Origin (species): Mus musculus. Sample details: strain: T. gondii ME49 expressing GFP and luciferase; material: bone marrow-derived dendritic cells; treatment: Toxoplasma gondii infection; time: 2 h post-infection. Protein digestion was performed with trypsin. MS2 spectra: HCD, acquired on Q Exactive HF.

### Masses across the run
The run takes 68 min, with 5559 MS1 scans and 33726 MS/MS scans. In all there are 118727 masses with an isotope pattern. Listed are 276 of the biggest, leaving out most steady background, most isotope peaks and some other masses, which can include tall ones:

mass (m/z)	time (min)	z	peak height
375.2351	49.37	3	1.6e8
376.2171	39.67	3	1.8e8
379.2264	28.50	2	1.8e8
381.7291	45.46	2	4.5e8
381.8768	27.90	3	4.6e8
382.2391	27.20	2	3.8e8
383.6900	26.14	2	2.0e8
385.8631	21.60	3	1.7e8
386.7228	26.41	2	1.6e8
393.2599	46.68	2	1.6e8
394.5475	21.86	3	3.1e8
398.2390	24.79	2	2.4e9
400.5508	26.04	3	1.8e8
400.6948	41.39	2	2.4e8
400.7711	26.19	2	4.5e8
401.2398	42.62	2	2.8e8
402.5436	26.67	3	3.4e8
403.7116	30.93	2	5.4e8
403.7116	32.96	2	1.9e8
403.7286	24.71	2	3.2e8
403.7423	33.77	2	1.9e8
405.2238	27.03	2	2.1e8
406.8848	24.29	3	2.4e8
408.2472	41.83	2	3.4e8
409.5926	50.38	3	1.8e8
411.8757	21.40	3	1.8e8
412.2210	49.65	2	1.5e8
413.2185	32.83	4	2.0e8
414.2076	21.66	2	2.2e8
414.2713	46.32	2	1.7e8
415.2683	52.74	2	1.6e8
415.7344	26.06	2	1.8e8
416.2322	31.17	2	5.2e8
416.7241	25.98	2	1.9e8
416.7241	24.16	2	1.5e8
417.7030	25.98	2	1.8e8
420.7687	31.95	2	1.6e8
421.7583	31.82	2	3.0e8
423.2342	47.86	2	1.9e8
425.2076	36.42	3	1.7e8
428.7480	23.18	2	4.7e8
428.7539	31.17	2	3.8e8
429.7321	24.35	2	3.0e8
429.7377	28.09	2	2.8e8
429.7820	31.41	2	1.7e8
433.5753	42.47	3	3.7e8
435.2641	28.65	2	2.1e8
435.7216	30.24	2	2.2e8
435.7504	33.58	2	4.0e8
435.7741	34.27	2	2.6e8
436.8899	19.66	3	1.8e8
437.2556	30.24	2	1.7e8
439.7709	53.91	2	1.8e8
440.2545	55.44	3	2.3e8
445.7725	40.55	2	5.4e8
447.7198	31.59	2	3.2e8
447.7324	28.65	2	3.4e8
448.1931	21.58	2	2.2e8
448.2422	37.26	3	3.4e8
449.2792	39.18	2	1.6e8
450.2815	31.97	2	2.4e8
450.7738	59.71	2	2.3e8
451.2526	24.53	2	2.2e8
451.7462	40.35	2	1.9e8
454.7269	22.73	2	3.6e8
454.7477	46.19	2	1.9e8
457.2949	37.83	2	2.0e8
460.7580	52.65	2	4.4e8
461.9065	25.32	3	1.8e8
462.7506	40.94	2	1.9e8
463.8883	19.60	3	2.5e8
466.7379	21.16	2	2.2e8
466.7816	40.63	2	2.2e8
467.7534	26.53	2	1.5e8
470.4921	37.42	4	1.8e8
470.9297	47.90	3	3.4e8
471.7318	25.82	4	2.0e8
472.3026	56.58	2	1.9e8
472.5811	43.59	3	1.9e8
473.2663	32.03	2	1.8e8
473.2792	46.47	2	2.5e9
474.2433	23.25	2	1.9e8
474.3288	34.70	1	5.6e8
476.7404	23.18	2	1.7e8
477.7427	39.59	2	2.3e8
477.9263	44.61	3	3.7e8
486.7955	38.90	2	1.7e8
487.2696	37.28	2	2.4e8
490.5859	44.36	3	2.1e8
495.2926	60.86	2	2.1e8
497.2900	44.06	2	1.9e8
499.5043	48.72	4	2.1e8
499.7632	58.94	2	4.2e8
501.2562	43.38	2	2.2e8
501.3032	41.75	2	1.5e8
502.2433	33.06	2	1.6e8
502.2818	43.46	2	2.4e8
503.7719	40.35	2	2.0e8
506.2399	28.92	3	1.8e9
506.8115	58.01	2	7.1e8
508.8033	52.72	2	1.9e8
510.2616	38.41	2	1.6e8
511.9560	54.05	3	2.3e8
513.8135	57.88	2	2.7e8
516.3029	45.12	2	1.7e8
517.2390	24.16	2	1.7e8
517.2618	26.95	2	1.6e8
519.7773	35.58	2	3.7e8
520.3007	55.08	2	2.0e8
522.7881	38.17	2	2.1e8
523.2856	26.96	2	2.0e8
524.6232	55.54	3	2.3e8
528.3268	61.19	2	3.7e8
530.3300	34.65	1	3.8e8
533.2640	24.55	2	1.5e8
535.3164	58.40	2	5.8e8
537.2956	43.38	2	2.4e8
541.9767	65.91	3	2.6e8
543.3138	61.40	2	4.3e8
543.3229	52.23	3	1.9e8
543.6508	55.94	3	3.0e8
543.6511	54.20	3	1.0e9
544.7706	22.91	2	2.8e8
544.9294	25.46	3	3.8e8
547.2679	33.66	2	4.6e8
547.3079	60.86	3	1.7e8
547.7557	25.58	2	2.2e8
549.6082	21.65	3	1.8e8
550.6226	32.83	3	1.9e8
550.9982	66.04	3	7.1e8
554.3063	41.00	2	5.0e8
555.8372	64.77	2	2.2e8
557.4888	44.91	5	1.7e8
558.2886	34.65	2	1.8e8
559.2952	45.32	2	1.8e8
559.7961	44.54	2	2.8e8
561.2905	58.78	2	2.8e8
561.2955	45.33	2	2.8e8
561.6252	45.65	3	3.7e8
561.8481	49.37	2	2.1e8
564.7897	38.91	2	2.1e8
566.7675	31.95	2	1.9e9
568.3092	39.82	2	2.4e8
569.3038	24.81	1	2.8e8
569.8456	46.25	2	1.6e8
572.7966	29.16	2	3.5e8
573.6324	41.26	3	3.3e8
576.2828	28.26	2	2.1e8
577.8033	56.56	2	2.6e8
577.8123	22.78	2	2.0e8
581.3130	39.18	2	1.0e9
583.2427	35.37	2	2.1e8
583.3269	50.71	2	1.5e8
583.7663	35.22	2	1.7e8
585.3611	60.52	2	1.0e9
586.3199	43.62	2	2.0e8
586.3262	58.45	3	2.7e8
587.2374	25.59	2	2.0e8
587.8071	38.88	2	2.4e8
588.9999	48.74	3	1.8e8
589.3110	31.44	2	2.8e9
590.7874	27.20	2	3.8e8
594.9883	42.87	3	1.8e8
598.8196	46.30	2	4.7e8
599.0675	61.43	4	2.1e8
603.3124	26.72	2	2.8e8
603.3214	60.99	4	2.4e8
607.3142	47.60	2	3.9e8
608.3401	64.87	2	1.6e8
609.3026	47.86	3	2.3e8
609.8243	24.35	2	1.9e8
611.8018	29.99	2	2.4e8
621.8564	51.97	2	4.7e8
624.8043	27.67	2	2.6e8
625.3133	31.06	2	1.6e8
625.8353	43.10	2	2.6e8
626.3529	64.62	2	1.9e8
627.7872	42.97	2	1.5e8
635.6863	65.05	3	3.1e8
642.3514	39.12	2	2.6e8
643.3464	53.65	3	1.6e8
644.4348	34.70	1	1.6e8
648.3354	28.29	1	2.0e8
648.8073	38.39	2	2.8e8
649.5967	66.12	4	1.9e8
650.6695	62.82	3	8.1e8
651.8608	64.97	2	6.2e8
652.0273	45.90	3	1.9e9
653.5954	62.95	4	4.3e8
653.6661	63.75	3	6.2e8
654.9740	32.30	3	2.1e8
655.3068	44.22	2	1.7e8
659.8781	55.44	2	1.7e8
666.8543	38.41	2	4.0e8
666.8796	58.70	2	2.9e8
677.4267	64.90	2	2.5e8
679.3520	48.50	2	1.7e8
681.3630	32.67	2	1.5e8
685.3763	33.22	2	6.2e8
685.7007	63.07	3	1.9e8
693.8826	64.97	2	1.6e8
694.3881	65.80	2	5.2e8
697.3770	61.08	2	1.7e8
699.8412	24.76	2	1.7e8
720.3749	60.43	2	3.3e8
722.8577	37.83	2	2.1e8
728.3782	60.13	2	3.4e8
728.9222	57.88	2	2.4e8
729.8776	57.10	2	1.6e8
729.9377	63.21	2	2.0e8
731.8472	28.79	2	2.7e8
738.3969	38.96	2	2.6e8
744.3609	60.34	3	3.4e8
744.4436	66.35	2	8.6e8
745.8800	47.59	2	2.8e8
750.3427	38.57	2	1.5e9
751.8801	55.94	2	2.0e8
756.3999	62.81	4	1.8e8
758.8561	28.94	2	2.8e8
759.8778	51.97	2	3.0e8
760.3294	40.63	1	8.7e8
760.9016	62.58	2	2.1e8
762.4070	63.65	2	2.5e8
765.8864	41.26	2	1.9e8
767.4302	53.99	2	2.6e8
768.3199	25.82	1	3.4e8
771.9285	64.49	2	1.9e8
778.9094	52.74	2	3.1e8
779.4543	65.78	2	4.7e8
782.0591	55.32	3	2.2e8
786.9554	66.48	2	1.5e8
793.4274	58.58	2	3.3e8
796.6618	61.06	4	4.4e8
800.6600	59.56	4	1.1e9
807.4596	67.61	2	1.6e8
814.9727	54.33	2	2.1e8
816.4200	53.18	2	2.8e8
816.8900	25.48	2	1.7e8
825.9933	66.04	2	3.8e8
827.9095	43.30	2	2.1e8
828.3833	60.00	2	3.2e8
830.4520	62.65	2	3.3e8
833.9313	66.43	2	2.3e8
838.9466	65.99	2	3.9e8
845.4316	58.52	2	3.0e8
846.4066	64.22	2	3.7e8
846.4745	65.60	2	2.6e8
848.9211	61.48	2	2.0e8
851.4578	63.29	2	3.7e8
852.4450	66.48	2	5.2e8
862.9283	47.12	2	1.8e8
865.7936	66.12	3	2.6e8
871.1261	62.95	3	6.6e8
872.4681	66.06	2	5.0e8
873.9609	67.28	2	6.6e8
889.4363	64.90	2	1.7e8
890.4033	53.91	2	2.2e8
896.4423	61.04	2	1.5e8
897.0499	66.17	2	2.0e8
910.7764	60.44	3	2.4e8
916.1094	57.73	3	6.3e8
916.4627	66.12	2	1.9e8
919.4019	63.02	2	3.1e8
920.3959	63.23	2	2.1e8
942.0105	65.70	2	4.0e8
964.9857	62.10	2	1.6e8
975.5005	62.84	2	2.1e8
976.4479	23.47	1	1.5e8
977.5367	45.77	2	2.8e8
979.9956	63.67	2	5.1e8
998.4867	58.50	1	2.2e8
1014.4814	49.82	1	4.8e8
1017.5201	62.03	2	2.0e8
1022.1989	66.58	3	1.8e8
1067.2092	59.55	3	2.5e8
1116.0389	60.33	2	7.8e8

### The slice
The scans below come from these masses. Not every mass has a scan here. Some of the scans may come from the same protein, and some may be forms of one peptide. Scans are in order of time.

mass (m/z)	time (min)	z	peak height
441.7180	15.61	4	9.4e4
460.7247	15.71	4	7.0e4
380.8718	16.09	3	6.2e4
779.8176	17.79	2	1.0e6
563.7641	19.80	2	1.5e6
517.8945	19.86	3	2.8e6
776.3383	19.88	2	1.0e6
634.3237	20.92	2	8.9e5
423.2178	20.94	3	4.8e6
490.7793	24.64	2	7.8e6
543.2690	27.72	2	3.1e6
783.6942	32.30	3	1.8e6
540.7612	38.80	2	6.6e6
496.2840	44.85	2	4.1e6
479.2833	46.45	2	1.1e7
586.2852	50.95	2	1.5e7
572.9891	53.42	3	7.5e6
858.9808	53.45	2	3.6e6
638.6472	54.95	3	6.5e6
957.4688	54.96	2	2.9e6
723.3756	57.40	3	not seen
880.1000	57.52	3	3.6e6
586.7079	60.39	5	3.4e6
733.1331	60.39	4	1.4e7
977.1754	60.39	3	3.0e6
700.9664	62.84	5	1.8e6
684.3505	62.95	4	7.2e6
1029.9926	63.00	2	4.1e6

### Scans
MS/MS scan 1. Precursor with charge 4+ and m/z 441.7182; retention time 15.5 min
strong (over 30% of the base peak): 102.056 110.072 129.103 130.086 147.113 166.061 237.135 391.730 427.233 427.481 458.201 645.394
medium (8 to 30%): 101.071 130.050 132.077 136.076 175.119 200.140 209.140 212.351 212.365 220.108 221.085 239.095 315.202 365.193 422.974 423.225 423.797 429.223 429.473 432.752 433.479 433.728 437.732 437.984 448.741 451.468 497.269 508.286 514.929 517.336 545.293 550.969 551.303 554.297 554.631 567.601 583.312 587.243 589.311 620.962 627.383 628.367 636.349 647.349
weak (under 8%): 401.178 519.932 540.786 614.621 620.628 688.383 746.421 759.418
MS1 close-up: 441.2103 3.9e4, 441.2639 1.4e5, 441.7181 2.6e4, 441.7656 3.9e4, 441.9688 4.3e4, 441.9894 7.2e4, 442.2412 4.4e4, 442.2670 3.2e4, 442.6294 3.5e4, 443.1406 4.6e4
Sequence: RDEGEPSPHAGVC[Carbamidomethyl]KPK (confident)
Source protein: Nuclear receptor corepressor 1 (Ncor1, Q60974)
Peak labels: 102.06 -> imm(E); 110.07 -> imm(H); 129.10 -> y1-H2O; 130.09 -> y1-NH3; 147.11 -> y1; 401.18 -> b3; 448.74 -> y8(2+); 458.20 -> b4; 497.27 -> y9(2+); 540.79 -> y10(2+); 587.24 -> b5; 589.31 -> y11(2+); 688.38 -> y6; 759.42 -> y7
Another precursor seems to contribute: VHQSLAVK, 2+, precursor 441.26. Ions: 237.14 -> b2; 365.19 -> b3; 517.34 -> y5; 636.35 -> b6; 645.39 -> y6

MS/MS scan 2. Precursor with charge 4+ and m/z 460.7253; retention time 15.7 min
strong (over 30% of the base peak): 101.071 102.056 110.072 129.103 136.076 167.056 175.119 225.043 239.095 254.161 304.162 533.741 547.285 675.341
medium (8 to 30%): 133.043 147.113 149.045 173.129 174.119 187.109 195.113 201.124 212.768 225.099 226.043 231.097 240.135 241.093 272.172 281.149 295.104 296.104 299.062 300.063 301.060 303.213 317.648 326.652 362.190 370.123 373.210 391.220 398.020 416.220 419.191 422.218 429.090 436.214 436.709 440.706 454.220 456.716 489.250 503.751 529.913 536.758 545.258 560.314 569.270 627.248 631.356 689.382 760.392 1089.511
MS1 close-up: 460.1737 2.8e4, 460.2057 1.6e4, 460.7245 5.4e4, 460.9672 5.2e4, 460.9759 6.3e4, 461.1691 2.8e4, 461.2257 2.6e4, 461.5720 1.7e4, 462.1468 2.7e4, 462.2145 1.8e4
Sequence: RPHC[Carbamidomethyl]TVEEGVQKDER (confident)
Source protein: Sentrin-specific protease 2 (Senp2, Q91ZX6)
Peak labels: 101.07 -> imm(Q); 102.06 -> imm(E); 110.07 -> imm(H); 133.04 -> imm(C(cam)); 175.12 -> y1; 187.11 -> b3-H2O(2+); 254.16 -> b2; 304.16 -> y2; 317.65 -> b5-H2O(2+); 326.65 -> b5(2+); 373.21 -> b3-H2O; 391.22 -> b3; 416.22 -> y7(2+); 419.19 -> y3; 440.71 -> b7(2+); 533.74 -> b9(2+); 545.26 -> y9(2+); 547.29 -> y4; 675.34 -> y5; 1089.51 -> y9

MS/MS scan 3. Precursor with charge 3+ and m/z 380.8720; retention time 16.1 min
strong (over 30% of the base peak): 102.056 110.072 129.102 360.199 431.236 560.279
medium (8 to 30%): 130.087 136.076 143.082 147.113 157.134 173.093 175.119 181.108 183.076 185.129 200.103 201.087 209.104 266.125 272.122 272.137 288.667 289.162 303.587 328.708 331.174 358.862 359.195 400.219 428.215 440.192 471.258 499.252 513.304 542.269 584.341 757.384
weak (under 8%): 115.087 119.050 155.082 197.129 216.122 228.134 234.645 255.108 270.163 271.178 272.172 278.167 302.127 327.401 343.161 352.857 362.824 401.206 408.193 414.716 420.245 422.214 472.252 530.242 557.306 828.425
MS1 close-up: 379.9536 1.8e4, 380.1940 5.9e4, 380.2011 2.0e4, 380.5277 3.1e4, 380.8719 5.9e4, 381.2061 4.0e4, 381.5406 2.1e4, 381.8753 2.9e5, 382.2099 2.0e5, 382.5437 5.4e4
Sequence: AQLAEAHSSVK (confident)
Source protein: Phospholipid-transporting ATPase IF (Atp11b, Q6DFW5)
Peak labels: 102.06 -> imm(E); 110.07 -> imm(H); 129.10 -> y1-H2O; 130.09 -> y1-NH3; 147.11 -> y1; 183.08 -> b2-NH3; 200.10 -> b2; 414.72 -> y8(2+); 420.25 -> y4; 471.26 -> y9(2+); 557.31 -> y5; 757.38 -> y7; 828.43 -> y8

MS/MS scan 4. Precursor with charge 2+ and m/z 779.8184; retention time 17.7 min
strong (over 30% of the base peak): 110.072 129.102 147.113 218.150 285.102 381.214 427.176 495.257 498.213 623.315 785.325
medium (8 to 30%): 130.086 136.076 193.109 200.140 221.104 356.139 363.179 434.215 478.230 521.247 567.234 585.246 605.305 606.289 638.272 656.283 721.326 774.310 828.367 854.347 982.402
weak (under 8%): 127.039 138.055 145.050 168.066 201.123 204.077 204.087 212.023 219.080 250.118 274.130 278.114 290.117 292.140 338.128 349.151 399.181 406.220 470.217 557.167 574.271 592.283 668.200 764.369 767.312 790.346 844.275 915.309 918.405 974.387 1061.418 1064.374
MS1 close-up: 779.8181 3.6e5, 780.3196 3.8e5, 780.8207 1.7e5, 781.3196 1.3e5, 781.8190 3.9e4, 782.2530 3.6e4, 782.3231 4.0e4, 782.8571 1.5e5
Sequence: HM[Oxidation]AAASAEC[Trioxidation]QNYAK (probable)
Source protein: Ribosome-binding protein 1 (Rrbp1, Q99PL5)
Peak labels: 110.07 -> imm(H); 129.10 -> y1-H2O; 130.09 -> y1-NH3; 136.08 -> imm(Y); 147.11 -> y1; 200.14 -> y2-H2O; 201.12 -> y2-NH3; 218.15 -> y2; 219.08 -> internal M[Oxidation]A; 221.10 -> b2-CH4SO; 250.12 -> internal NY-CO; 278.11 -> internal NY; 285.10 -> b2; 290.12 -> internal M[Oxidation]AA; 292.14 -> b3-CH4SO; 338.13 -> b3-H2O; 349.15 -> internal NYA; 356.14 -> b3; 363.18 -> b4-CH4SO; 381.21 -> y3; 399.18 -> a4; 427.18 -> b4; 434.22 -> b5-CH4SO; 470.22 -> a5; 478.23 -> y4-NH3; 495.26 -> y4; 498.21 -> b5; 521.25 -> b6-CH4SO; 557.17 -> internal C[Trioxidation]QNY; 567.23 -> b6-H2O; 585.25 -> b6; 592.28 -> b7-CH4SO; 606.29 -> y5-NH3; 623.32 -> y5; 638.27 -> b7-H2O; 656.28 -> b7; 721.33 -> b8-CH4SO; 767.31 -> b8-H2O; 774.31 -> y6; 785.33 -> b8; 974.39 -> y8; 1061.42 -> y9; 1064.37 -> b10

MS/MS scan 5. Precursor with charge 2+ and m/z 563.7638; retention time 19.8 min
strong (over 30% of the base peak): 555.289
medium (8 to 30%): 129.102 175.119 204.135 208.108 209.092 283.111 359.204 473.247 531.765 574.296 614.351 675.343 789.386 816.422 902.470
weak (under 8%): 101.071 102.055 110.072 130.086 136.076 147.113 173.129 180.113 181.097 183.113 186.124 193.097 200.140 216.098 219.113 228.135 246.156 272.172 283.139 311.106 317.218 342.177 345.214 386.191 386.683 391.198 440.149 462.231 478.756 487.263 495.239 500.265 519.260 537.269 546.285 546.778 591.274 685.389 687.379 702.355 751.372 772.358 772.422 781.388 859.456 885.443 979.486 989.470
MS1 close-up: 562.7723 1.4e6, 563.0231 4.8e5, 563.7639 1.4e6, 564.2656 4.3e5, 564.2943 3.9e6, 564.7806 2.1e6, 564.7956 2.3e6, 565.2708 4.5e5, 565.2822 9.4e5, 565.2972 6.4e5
Sequence: M[Oxidation]YENQQLGK (probable)
Source protein: Unconventional myosin-IXb (Myo9b, Q9QY06)
Peak labels: 101.07 -> imm(Q); 102.06 -> imm(E); 129.10 -> y1-H2O; 130.09 -> y1-NH3; 136.08 -> imm(Y); 147.11 -> y1; 186.12 -> y2-H2O; 204.14 -> y2; 283.11 -> a2; 311.11 -> b2; 317.22 -> y3; 440.15 -> b3; 531.77 -> prec-CH4SO(2+); 687.38 -> y6; 816.42 -> y7; 979.49 -> y8
Another precursor seems to contribute: QPLNTTNPSR, 2+, precursor 564.29. Ions: 175.12 -> y1; 359.20 -> y3; 473.25 -> y4; 574.30 -> y5; 675.34 -> y6; 789.39 -> y7; 902.47 -> y8

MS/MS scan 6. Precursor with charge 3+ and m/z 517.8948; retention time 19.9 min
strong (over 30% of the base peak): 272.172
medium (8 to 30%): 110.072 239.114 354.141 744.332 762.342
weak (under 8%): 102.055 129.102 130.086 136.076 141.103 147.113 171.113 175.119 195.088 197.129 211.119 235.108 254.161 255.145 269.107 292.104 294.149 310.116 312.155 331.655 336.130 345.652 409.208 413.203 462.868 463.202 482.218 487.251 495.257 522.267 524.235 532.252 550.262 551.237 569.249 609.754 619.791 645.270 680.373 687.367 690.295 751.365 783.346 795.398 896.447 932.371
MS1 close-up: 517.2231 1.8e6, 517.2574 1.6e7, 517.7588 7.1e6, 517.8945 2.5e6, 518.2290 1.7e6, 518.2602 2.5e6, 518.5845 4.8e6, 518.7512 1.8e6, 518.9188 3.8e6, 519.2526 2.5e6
Sequence: HMAAASAEC[Carbamidomethyl]QNYAK (probable)
Source protein: Ribosome-binding protein 1 (Rrbp1, Q99PL5)
Peak labels: 102.06 -> imm(E); 110.07 -> imm(H); 129.10 -> y1-H2O; 130.09 -> y1-NH3; 136.08 -> imm(Y); 147.11 -> y1; 269.11 -> b2; 482.22 -> b5; 495.26 -> y4; 551.24 -> b6-H2O; 569.25 -> b6; 783.35 -> y6
Another precursor seems to contribute: HTDPVPDPR, 2+, precursor 517.26. Ions: 175.12 -> y1; 239.11 -> b2; 272.17 -> y2; 354.14 -> b3; 550.26 -> b5; 680.37 -> y6; 762.34 -> b7; 795.40 -> y7; 896.45 -> y8

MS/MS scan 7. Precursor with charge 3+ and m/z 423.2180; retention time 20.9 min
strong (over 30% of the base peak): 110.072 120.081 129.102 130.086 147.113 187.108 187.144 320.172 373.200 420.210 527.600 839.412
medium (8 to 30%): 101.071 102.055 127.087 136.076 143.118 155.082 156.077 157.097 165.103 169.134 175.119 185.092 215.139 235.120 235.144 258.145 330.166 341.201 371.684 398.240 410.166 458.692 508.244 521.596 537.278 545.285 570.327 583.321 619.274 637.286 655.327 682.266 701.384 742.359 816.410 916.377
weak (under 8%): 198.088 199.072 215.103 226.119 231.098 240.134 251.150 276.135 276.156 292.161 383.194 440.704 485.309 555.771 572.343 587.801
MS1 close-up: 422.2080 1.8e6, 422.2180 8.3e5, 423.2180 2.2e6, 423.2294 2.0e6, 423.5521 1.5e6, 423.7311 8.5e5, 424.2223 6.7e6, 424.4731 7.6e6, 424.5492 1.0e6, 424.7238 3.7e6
Sequence: TLDVPSSQQHR (confident)
Source protein: Unconventional myosin-IXb (Myo9b, Q9QY06)
Peak labels: 101.07 -> imm(Q); 110.07 -> imm(H); 175.12 -> y1; 187.14 -> a2; 215.14 -> b2; 276.14 -> y4-NH3(2+); 330.17 -> b3; 371.68 -> y6(2+); 420.21 -> y7(2+); 655.33 -> y5; 742.36 -> y6; 839.41 -> y7

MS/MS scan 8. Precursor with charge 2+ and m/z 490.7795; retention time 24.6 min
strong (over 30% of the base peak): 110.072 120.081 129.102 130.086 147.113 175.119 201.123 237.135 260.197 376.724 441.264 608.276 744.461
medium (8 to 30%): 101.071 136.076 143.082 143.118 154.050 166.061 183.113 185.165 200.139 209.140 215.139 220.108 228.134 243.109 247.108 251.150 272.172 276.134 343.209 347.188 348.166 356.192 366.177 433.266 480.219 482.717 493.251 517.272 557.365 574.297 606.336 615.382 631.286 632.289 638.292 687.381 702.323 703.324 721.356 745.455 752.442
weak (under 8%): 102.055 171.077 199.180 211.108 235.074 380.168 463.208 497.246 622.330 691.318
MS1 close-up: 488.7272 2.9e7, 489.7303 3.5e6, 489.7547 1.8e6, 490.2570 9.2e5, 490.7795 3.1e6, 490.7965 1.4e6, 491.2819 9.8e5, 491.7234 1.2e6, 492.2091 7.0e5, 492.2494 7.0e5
Sequence: DLHNQIIK (confident)
Source protein: Unconventional myosin-IXb (Myo9b, Q9QY06)
Peak labels: 101.07 -> imm(Q); 110.07 -> imm(H); 129.10 -> y1-H2O; 130.09 -> y1-NH3; 147.11 -> y1; 201.12 -> a2; 211.11 -> b2-H2O; 260.20 -> y2; 348.17 -> b3-H2O; 356.19 -> internal NQI; 366.18 -> b3; 376.72 -> y6(2+); 380.17 -> internal HNQ; 433.27 -> y7(2+); 480.22 -> b4; 493.25 -> internal LHNQ; 608.28 -> b5; 615.38 -> y5; 721.36 -> b6; 752.44 -> y6

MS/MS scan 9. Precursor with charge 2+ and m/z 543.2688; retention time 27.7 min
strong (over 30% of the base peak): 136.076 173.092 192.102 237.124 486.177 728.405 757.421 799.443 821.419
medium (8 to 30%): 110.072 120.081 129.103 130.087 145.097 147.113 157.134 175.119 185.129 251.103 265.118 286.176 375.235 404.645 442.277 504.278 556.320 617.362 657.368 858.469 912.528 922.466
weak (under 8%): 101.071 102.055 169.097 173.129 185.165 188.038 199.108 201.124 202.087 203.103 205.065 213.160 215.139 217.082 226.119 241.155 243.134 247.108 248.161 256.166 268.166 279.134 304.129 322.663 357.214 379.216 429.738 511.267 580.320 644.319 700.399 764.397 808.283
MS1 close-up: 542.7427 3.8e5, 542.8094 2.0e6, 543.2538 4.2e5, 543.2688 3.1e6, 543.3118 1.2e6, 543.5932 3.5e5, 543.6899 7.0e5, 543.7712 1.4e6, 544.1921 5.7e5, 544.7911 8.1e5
Sequence: YTGM[Oxidation]LETVR (confident)
Source protein: Unconventional myosin-IXb (Myo9b, Q9QY06) (or a close relative)
Peak labels: 102.06 -> imm(E); 136.08 -> imm(Y); 175.12 -> y1; 237.12 -> a2; 247.11 -> b2-H2O; 265.12 -> b2; 304.13 -> b3-H2O; 375.24 -> y3; 504.28 -> y4; 511.27 -> prec-CH4SO(2+); 617.36 -> y5; 700.40 -> y6-CH4SO; 757.42 -> y7-CH4SO; 764.40 -> y6; 821.42 -> y7; 858.47 -> y8-CH4SO; 922.47 -> y8

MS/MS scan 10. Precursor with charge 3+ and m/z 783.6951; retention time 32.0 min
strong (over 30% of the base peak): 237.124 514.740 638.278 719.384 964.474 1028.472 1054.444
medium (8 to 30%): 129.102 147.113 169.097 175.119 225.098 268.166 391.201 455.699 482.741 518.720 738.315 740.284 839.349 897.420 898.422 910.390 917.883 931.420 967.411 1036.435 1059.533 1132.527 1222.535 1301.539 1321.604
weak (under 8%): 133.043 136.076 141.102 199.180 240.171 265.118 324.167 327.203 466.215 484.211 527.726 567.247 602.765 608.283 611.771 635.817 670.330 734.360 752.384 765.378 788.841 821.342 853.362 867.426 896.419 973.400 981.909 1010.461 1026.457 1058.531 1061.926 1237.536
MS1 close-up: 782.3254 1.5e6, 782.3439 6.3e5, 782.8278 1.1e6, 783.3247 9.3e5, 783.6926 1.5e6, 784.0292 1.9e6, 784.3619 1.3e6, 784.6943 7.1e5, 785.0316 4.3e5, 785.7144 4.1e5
Sequence: SHVEDGDVAGSPAVPPAEQDPM[Oxidation]K (confident)
Source protein: Ribosome-binding protein 1 (Rrbp1, Q99PL5)
Peak labels: 129.10 -> y1-H2O; 141.10 -> internal PA-CO; 147.11 -> y1; 169.10 -> internal PA; 225.10 -> b2; 268.17 -> internal PAV; 324.17 -> b3; 327.20 -> y3-CH4SO; 391.20 -> y3; 455.70 -> b9(2+); 466.22 -> y8(2+); 482.74 -> y9-CH4SO(2+); 484.21 -> b10(2+); 514.74 -> y9(2+); 518.72 -> b11-H2O(2+); 527.73 -> b11(2+); 567.25 -> b12-H2O(2+); 602.77 -> b13-H2O(2+); 611.77 -> b13(2+); 638.28 -> internal PPAEQD; 740.28 -> b7; 821.34 -> b8-H2O; 839.35 -> b8; 867.43 -> y8-CH4SO; 910.39 -> b9; 931.42 -> y8; 964.47 -> y9-CH4SO; 967.41 -> b10; 1010.46 -> y9-H2O; 1028.47 -> y9; 1036.44 -> b11-H2O; 1054.44 -> b11; 1222.54 -> b13; 1321.60 -> b14

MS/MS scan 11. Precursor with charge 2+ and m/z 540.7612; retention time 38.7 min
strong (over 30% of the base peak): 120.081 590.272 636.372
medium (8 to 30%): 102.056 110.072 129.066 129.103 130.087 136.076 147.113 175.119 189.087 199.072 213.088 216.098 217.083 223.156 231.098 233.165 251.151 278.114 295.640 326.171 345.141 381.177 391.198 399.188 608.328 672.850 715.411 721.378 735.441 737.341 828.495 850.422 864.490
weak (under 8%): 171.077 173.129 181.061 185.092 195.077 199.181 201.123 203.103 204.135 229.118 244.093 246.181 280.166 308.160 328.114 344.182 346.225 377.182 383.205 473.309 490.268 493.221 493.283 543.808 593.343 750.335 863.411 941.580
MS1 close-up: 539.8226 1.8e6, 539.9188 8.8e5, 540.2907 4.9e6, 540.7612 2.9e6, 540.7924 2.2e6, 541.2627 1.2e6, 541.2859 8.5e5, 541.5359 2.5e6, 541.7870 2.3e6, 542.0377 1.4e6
Sequence: ETLFPTC[Carbamidomethyl]GR (confident)
Source protein: V-type proton ATPase subunit d 2 (Atp6v0d2, Q80SY3)
Peak labels: 102.06 -> a1; 120.08 -> imm(F); 175.12 -> y1; 203.10 -> a2; 213.09 -> b2-H2O; 231.10 -> b2; 295.64 -> y5(2+); 326.17 -> b3-H2O; 344.18 -> b3; 493.22 -> y4; 590.27 -> y5; 737.34 -> y6; 850.42 -> y7
Another precursor seems to contribute: TNEVYNLVK, 2+, precursor 540.29. Ions: 147.11 -> y1; 216.10 -> b2; 246.18 -> y2; 345.14 -> b3; 473.31 -> y4; 636.37 -> y5; 735.44 -> y6

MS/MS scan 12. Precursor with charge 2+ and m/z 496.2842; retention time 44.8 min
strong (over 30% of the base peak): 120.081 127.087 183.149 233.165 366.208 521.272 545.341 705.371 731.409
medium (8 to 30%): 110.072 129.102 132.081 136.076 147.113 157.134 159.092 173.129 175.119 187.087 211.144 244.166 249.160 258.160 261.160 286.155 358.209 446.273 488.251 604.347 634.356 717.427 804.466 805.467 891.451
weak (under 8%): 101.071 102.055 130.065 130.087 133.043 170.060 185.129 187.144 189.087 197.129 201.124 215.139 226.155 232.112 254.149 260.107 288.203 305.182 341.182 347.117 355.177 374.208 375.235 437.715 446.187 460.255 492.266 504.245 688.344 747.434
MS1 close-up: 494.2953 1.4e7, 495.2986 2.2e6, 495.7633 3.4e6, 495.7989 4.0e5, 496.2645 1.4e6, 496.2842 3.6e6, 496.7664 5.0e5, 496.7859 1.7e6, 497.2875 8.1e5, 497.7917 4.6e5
Sequence: FLPIYNPK (confident)
Source protein: Unconventional myosin-IXb (Myo9b, Q9QY06) (or a close relative)
Peak labels: 120.08 -> imm(F); 129.10 -> y1-H2O; 130.09 -> y1-NH3; 136.08 -> imm(Y); 147.11 -> y1; 183.15 -> internal LP-CO; 211.14 -> internal LP; 226.16 -> y2-H2O; 233.17 -> a2; 244.17 -> y2; 261.16 -> b2; 341.18 -> y3-NH3; 358.21 -> b3; 366.21 -> y6(2+); 374.21 -> internal PIY; 488.25 -> internal PIYN; 504.25 -> y4-NH3; 521.27 -> y4; 634.36 -> b5; 731.41 -> y6
Another precursor seems to contribute: VWC[Carbamidomethyl]VASLR, 2+, precursor 495.76. Ions: 175.12 -> y1; 286.16 -> b2; 288.20 -> y2; 375.24 -> y3; 446.19 -> b3; 446.27 -> y4; 545.34 -> y5; 705.37 -> y6; 891.45 -> y7

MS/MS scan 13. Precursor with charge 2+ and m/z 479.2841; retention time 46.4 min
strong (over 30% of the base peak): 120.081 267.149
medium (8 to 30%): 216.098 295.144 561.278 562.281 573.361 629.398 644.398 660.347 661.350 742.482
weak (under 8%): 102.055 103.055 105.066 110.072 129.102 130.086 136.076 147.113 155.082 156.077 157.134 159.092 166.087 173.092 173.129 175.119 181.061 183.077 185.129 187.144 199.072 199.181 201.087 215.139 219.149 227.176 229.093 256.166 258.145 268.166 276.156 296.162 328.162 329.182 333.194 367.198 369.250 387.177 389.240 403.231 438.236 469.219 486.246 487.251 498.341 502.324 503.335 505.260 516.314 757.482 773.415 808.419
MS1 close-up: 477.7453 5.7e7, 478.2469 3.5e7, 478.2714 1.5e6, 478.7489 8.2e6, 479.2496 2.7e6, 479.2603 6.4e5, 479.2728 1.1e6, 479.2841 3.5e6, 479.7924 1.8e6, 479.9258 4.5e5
Sequence: EAIAALLEK (confident)
Source protein: Unconventional myosin-IXb (Myo9b, Q9QY06)
Peak labels: 102.06 -> a1; 129.10 -> y1-H2O; 130.09 -> y1-NH3; 147.11 -> y1; 173.09 -> a2; 183.08 -> b2-H2O; 201.09 -> b2; 258.15 -> y2-H2O; 276.16 -> y2; 296.16 -> b3-H2O; 367.20 -> b4-H2O; 389.24 -> y3; 438.24 -> b5-H2O; 502.32 -> y4; 573.36 -> y5; 644.40 -> y6; 757.48 -> y7

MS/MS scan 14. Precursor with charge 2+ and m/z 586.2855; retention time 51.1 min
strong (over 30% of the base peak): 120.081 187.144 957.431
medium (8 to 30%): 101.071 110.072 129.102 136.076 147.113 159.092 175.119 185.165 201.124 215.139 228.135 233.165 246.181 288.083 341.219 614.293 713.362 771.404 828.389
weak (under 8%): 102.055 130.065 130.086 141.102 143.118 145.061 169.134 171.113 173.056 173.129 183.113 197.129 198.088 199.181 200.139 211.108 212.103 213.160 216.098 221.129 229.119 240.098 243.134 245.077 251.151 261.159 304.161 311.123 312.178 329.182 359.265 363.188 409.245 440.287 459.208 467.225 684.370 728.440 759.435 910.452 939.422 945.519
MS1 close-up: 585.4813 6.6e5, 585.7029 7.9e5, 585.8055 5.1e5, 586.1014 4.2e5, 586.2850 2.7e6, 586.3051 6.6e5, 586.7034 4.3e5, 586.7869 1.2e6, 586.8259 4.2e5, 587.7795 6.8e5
Sequence: TLEDVFYER (confident)
Source protein: V-type proton ATPase subunit d 2 (Atp6v0d2, Q80SY3)
Peak labels: 102.06 -> imm(E); 120.08 -> imm(F); 136.08 -> imm(Y); 175.12 -> y1; 187.14 -> a2; 197.13 -> b2-H2O; 215.14 -> b2; 243.13 -> internal LE; 245.08 -> internal ED; 304.16 -> y2; 459.21 -> b4; 467.23 -> y3; 614.29 -> y4; 713.36 -> y5; 828.39 -> y6; 939.42 -> y7-H2O; 957.43 -> y7

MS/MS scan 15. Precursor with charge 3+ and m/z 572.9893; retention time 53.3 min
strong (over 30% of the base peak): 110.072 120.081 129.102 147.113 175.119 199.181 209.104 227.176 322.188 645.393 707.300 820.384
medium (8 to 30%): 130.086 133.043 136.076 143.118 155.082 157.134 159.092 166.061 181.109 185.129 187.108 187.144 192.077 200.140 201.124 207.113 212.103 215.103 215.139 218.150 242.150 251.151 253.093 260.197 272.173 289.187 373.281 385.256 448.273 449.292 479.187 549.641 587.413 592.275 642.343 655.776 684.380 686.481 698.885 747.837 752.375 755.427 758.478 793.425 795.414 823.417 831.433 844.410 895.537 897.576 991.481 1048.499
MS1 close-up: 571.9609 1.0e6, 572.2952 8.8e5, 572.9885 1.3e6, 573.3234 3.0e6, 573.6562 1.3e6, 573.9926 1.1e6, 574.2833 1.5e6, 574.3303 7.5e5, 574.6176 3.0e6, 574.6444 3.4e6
Sequence: IPEHDLDPNVTIILK (confident)
Source protein: Ribosome-binding protein 1 (Rrbp1, Q99PL5)
Peak labels: 110.07 -> imm(H); 129.10 -> y1-H2O; 130.09 -> y1-NH3; 147.11 -> y1; 187.14 -> y3(2+); 260.20 -> y2; 373.28 -> y3; 449.29 -> y8(2+); 479.19 -> internal PEHD; 587.41 -> y5; 592.28 -> b5; 686.48 -> y6; 707.30 -> internal PEHDLD; 820.38 -> b7; 897.58 -> y8

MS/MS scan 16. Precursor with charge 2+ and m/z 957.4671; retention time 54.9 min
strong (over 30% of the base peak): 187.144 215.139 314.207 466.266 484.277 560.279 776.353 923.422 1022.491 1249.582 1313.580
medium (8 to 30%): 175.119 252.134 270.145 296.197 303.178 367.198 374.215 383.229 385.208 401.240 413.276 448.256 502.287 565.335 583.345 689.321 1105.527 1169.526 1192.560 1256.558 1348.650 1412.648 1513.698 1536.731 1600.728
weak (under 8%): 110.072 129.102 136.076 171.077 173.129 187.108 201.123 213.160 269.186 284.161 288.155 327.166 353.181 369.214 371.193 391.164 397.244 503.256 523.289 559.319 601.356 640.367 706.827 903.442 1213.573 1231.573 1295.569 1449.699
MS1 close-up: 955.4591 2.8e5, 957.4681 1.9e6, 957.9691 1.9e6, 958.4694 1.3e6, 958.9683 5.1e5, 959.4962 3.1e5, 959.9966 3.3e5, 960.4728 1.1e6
Sequence: TLVSTVGSM[Oxidation]VFSEGEAQR (confident)
Source protein: Ribosome-binding protein 1 (Rrbp1, Q99PL5)
Peak labels: 173.13 -> internal TV-CO; 175.12 -> y1; 187.11 -> internal VS; 187.14 -> a2; 201.12 -> internal TV; 213.16 -> internal LV; 215.14 -> b2; 270.15 -> internal VST-H2O; 288.16 -> internal VST; 296.20 -> b3-H2O; 303.18 -> y2; 314.21 -> b3; 374.22 -> y3; 383.23 -> b4-H2O; 391.16 -> internal VGSM[Oxidation]; 401.24 -> b4; 484.28 -> b5-H2O; 502.29 -> b5; 503.26 -> y4; 560.28 -> y5; 583.35 -> b6-H2O; 601.36 -> b6; 640.37 -> b7-H2O; 689.32 -> y6; 706.83 -> y13(2+); 776.35 -> y7; 923.42 -> y8; 1022.49 -> y9; 1105.53 -> y10-CH4SO; 1169.53 -> y10; 1192.56 -> y11-CH4SO; 1249.58 -> y12-CH4SO; 1256.56 -> y11; 1295.57 -> y12-H2O; 1313.58 -> y12; 1348.65 -> y13-CH4SO; 1412.65 -> y13; 1449.70 -> y14-CH4SO; 1513.70 -> y14; 1536.73 -> y15-CH4SO; 1600.73 -> y15

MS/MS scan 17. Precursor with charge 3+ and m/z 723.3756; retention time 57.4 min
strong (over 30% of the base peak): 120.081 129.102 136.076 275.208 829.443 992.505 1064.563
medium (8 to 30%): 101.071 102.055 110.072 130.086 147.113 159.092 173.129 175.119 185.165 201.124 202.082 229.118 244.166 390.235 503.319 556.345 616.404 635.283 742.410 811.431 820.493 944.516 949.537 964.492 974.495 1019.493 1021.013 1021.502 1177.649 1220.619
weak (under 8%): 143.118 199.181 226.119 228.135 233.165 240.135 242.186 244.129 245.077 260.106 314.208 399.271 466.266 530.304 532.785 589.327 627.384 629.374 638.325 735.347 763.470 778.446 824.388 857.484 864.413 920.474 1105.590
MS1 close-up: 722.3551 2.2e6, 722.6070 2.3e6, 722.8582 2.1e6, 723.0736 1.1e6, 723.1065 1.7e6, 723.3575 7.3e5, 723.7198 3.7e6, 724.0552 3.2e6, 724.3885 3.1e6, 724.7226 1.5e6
Sequence: no peptide assigned

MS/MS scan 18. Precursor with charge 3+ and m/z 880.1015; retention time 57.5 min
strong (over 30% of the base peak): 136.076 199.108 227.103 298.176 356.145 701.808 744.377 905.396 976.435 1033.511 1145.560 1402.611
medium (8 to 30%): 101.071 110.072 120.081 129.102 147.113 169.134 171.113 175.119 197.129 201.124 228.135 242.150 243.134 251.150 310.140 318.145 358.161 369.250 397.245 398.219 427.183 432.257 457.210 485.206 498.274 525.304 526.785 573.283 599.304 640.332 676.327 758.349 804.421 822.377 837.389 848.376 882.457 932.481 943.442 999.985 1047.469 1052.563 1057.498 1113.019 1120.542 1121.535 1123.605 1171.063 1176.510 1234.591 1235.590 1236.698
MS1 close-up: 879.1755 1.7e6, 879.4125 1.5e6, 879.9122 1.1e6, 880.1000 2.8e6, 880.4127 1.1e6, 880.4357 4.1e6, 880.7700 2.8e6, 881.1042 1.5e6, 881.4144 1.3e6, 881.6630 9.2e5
Sequence: TPVVQDLELGALPEEAAGGDEDREK (confident)
Source protein: a variant or close relative of Unconventional myosin-IXb (Myo9b, Q9QY06)
Peak labels: 101.07 -> imm(Q); 129.10 -> y1-H2O; 147.11 -> y1; 169.13 -> internal PV-CO; 171.11 -> a2; 197.13 -> internal PV; 199.11 -> b2; 227.10 -> internal PE; 228.14 -> internal VQ; 242.15 -> internal LGA; 243.13 -> internal LE; 298.18 -> b3; 356.15 -> internal PEE; 358.16 -> internal DLE; 369.25 -> a4; 397.25 -> b4; 427.18 -> internal PEEA; 432.26 -> y3; 525.30 -> b5; 640.33 -> b6; 676.33 -> y5; 701.81 -> y13(2+); 758.35 -> y14(2+); 822.38 -> y16(2+); 848.38 -> y7; 882.46 -> b8; 905.40 -> y8; 943.44 -> y18(2+); 976.44 -> y9; 999.99 -> y19(2+); 1047.47 -> y10; 1052.56 -> b10; 1057.50 -> y20(2+); 1113.02 -> y21-NH3(2+); 1121.54 -> y21(2+); 1123.61 -> b11; 1171.06 -> y22(2+); 1176.51 -> y11; 1402.61 -> y13
Another precursor seems to contribute: ATYSTNSPVWEEAFR, 2+, precursor 879.41. Ions: 175.12 -> y1; 837.39 -> y6; 1033.51 -> y8; 1120.54 -> y9; 1234.59 -> y10

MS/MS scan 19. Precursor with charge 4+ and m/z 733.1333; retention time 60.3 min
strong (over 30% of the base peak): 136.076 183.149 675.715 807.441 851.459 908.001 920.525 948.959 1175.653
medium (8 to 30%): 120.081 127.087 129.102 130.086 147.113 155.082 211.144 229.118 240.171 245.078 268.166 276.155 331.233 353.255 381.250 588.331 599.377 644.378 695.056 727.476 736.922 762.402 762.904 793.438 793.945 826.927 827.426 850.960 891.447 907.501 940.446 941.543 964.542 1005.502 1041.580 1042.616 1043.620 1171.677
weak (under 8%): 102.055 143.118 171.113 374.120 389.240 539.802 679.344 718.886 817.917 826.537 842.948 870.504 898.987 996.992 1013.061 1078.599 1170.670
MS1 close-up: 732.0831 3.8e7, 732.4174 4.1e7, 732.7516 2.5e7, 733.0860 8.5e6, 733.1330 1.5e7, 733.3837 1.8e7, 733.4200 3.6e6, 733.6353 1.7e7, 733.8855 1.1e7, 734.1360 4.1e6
Sequence: KPTGLFYLLDEESNFPHATSHTLLAK (confident)
Source protein: Unconventional myosin-IXb (Myo9b, Q9QY06)
Peak labels: 102.06 -> imm(E); 120.08 -> imm(F); 129.10 -> y1-H2O; 130.09 -> y1-NH3; 136.08 -> imm(Y); 147.11 -> y1; 331.23 -> y3; 374.12 -> internal DEE; 539.80 -> y10(2+); 588.33 -> y11(2+); 644.38 -> b6; 679.34 -> internal PTGLFY; 718.89 -> y13(2+); 762.40 -> y14(2+); 762.90 -> y14(2+) iso1; 807.44 -> b7; 817.92 -> y15-H2O(2+); 826.93 -> y15(2+); 827.43 -> y15(2+) iso1; 870.50 -> y8; 891.45 -> y16(2+); 920.53 -> b8; 940.45 -> y17-NH3(2+); 941.54 -> y9; 948.96 -> y17(2+); 996.99 -> y18-NH3(2+); 1005.50 -> y18(2+); 1078.60 -> y10; 1175.65 -> y11
Another precursor seems to contribute: IGPILDNSTLQSEVKPILEK, 3+, precursor 732.08. Ions: 171.11 -> b2; 268.17 -> b3; 276.16 -> y2; 381.25 -> b4; 389.24 -> y3; 599.38 -> y5; 727.48 -> y6; 826.54 -> y7; 1042.62 -> y9; 1170.67 -> y10

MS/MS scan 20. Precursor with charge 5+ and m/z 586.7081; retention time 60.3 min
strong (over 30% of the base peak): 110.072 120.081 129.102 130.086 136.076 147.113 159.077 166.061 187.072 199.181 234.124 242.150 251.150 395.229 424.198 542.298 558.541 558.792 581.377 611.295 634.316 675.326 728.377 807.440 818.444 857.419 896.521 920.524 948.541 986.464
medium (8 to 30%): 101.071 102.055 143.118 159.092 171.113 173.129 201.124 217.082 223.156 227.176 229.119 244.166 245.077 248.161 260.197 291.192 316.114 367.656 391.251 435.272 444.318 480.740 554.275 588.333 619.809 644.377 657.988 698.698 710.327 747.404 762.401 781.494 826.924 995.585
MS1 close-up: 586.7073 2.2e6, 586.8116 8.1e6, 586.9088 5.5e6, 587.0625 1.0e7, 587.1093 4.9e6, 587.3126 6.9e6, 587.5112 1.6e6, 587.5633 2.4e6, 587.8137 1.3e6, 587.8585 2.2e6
Same neutral mass as scan 19, in a different charge state and at about the same time. Shared peaks include scan 19's b6, b7, b8, y1, y11(2+), y14(2+) and y15(2+).
Sequence: KPTGLFYLLDEESNFPHATSHTLLAK (probable)
Source protein: Unconventional myosin-IXb (Myo9b, Q9QY06)
Peak labels: 102.06 -> imm(E); 110.07 -> imm(H); 120.08 -> imm(F); 129.10 -> y1-H2O; 130.09 -> y1-NH3; 136.08 -> imm(Y); 147.11 -> y1; 201.12 -> y2-NH3; 444.32 -> y4; 588.33 -> y11(2+); 644.38 -> b6; 762.40 -> y14(2+); 807.44 -> b7; 826.92 -> y15(2+); 920.52 -> b8
Another precursor seems to contribute: DAEEWFFTK, 2+, precursor 586.77. Ions: 187.07 -> b2; 248.16 -> y2; 316.11 -> b3; 395.23 -> y3; 542.30 -> y4; 728.38 -> y5; 857.42 -> y6; 986.46 -> y7

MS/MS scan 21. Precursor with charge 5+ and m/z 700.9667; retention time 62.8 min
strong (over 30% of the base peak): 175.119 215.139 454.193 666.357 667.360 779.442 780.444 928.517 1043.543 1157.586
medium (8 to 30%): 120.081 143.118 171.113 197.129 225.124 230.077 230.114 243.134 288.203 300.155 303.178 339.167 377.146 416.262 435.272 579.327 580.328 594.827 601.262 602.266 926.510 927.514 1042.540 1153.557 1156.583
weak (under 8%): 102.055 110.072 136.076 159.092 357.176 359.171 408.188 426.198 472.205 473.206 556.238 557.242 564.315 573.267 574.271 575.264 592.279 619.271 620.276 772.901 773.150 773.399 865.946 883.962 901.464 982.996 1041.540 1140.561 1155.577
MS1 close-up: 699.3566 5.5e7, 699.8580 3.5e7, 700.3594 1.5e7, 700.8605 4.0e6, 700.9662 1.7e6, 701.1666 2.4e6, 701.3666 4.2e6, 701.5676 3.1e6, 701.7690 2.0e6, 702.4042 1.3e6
Sequence: AVELPEKQEQLSAIYAVLDHLPEANHTSLER (possible)
Source protein: Unconventional myosin-IXb (Myo9b, Q9QY06), if the peptide is right
Peak labels: 102.06 -> imm(E); 110.07 -> imm(H); 136.08 -> imm(Y); 143.12 -> a2; 171.11 -> b2; 175.12 -> y1; 300.16 -> b3; 865.95 -> y15(2+); 901.46 -> y16(2+); 983.00 -> y17(2+); 1153.56 -> y10

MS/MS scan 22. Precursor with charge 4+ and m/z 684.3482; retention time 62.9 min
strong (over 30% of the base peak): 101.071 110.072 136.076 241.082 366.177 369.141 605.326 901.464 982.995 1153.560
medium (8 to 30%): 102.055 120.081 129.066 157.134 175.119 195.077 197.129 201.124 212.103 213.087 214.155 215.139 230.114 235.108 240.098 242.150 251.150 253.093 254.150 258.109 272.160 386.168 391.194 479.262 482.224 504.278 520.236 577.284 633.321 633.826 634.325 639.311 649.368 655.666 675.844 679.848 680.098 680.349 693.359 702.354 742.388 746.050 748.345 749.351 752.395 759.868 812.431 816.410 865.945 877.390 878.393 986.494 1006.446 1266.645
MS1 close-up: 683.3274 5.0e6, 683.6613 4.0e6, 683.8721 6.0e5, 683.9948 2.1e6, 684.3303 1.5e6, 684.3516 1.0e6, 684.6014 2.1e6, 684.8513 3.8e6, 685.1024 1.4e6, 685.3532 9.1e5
Sequence: QEQLSAIYAVLDHLPEANHTSLER (confident)
Source protein: Unconventional myosin-IXb (Myo9b, Q9QY06)
Peak labels: 101.07 -> a1; 102.06 -> imm(E); 110.07 -> imm(H); 136.08 -> imm(Y); 175.12 -> y1; 201.12 -> internal LS; 214.16 -> internal QL-CO; 230.11 -> a2; 235.11 -> internal YA; 240.10 -> b2-H2O; 241.08 -> b2-NH3; 242.15 -> internal QL; 251.15 -> internal HL; 253.09 -> internal DH; 254.15 -> internal LSA-H2O; 258.11 -> b2; 272.16 -> internal LSA; 366.18 -> internal LDH; 369.14 -> b3-NH3; 386.17 -> b3; 479.26 -> internal LDHL; 482.22 -> b4-NH3; 504.28 -> y4; 577.28 -> y10(2+); 605.33 -> y5; 633.83 -> y11(2+); 634.33 -> y11(2+) iso1; 639.31 -> b6-H2O; 655.67 -> y17(3+); 679.85 -> prec-H2O(4+); 680.10 -> prec-NH3(4+); 680.35 -> prec-NH3(4+) iso1; 693.36 -> y18(3+); 702.35 -> y12(2+); 742.39 -> y6; 746.05 -> y20(3+); 752.40 -> b7-H2O; 759.87 -> y13(2+); 816.41 -> y14(2+); 865.95 -> y15(2+); 901.46 -> y16(2+); 983.00 -> y17(2+); 986.49 -> b9-H2O; 1153.56 -> y10; 1266.65 -> y11
Another precursor seems to contribute: ELETQISELQEDLESER, 3+, precursor 683.33. Ions: 391.19 -> y3; 520.24 -> y4; 633.32 -> y5; 748.35 -> y6; 877.39 -> y7

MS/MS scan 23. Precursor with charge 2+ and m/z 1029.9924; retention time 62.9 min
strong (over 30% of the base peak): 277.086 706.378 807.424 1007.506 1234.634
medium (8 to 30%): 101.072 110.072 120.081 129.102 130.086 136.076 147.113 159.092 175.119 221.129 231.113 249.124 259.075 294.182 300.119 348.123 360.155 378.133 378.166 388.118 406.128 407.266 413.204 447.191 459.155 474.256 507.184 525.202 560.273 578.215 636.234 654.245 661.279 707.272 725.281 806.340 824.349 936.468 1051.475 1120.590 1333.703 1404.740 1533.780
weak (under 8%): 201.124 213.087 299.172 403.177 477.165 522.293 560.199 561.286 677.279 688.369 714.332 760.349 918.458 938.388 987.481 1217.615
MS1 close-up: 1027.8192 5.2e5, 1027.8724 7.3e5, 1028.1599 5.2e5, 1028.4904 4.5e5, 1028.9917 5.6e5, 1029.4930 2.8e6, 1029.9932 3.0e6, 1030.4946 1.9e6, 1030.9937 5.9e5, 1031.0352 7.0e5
Sequence: FTEM[Oxidation]EAVNIAETPSDLFK as its M+1 isotope (confident)
Source protein: V-type proton ATPase subunit d 2 (Atp6v0d2, Q80SY3)
Peak labels: 120.08 -> imm(F); 129.10 -> y1-H2O; 130.09 -> y1-NH3; 147.11 -> y1; 221.13 -> a2; 231.11 -> b2-H2O; 249.12 -> b2; 259.08 -> internal EM[Oxidation]-H2O; 277.09 -> internal EM[Oxidation]; 294.18 -> y2; 299.17 -> internal NIA; 300.12 -> internal PSD; 348.12 -> internal M[Oxidation]EA; 360.16 -> b3-H2O; 378.13 -> internal TEM[Oxidation]; 378.17 -> b3; 388.12 -> internal EM[Oxidation]E-H2O; 406.13 -> internal EM[Oxidation]E; 407.27 -> y3; 413.20 -> internal PSDL; 447.19 -> internal M[Oxidation]EAV; 477.17 -> internal EM[Oxidation]EA; 522.29 -> y4; 525.20 -> b4; 560.27 -> internal PSDLF; 636.23 -> b5-H2O; 654.25 -> b5; 661.28 -> b6-CH4SO; 688.37 -> y6-H2O; 706.38 -> y6; 707.27 -> b6-H2O; 725.28 -> b6; 760.35 -> b7-CH4SO; 806.34 -> b7-H2O; 807.42 -> y7; 824.35 -> b7; 918.46 -> y8-H2O; 936.47 -> y8; 938.39 -> b8; 987.48 -> b9-CH4SO; 1007.51 -> y9; 1051.48 -> b9; 1120.59 -> y10; 1217.62 -> y11-NH3; 1234.63 -> y11; 1333.70 -> y12; 1404.74 -> y13; 1533.78 -> y14

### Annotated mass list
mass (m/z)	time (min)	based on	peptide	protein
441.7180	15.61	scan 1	RDEGEPSPHAGVC[Carbamidomethyl]KPK	Ncor1
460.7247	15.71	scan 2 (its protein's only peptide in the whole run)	RPHC[Carbamidomethyl]TVEEGVQKDER	Senp2 (rests on one peptide)
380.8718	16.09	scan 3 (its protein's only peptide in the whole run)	AQLAEAHSSVK	Atp11b (rests on one peptide)
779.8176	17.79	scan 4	HM[Oxidation]AAASAEC[Trioxidation]QNYAK	Rrbp1
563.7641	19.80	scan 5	M[Oxidation]YENQQLGK	Myo9b
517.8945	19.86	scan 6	HMAAASAEC[Carbamidomethyl]QNYAK	Rrbp1
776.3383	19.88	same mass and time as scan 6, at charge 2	HMAAASAEC[Carbamidomethyl]QNYAK	Rrbp1
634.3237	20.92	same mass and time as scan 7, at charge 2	TLDVPSSQQHR	Myo9b
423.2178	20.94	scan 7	TLDVPSSQQHR	Myo9b
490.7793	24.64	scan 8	DLHNQIIK	Myo9b
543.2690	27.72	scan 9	YTGM[Oxidation]LETVR	Myo9b (or a close relative)
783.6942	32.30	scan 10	SHVEDGDVAGSPAVPPAEQDPM[Oxidation]K	Rrbp1
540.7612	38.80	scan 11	ETLFPTC[Carbamidomethyl]GR	Atp6v0d2
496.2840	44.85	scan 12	FLPIYNPK	Myo9b (or a close relative)
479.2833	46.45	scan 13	EAIAALLEK	Myo9b
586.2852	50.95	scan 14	TLEDVFYER	Atp6v0d2
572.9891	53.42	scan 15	IPEHDLDPNVTIILK	Rrbp1
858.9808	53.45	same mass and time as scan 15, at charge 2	IPEHDLDPNVTIILK	Rrbp1
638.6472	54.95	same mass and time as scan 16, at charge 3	TLVSTVGSM[Oxidation]VFSEGEAQR	Rrbp1
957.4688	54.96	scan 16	TLVSTVGSM[Oxidation]VFSEGEAQR	Rrbp1
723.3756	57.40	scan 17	unknown	-
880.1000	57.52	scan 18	TPVVQDLELGALPEEAAGGDEDREK	a variant or close relative of Myo9b
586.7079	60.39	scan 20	KPTGLFYLLDEESNFPHATSHTLLAK	Myo9b
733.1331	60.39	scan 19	KPTGLFYLLDEESNFPHATSHTLLAK	Myo9b
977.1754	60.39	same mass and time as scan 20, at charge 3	KPTGLFYLLDEESNFPHATSHTLLAK	Myo9b
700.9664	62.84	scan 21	AVELPEKQEQLSAIYAVLDHLPEANHTSLER (uncertain)	Myo9b, if the peptide is right
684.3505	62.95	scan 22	QEQLSAIYAVLDHLPEANHTSLER	Myo9b
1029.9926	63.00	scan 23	FTEM[Oxidation]EAVNIAETPSDLFK as its M+1 isotope	Atp6v0d2

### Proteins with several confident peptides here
- Scans 4, 6, 10, 15 and 16: 4 peptides of Ribosome-binding protein 1 (Rrbp1, Q99PL5). These scans cover residues 83-97, 855-872, 1407-1420 and 1462-1484 of its 1605 residues.
- Scans 5, 7, 8, 9, 12, 13, 18, 19, 20 and 22: 9 peptides of Unconventional myosin-IXb (Myo9b, Q9QY06) or of its close relatives. Scan 21 may belong here too.
- Scans 11, 14 and 23: 3 peptides of V-type proton ATPase subunit d 2 (Atp6v0d2, Q80SY3). These scans cover residues 135-152, 238-246 and 288-296 of its 350 residues.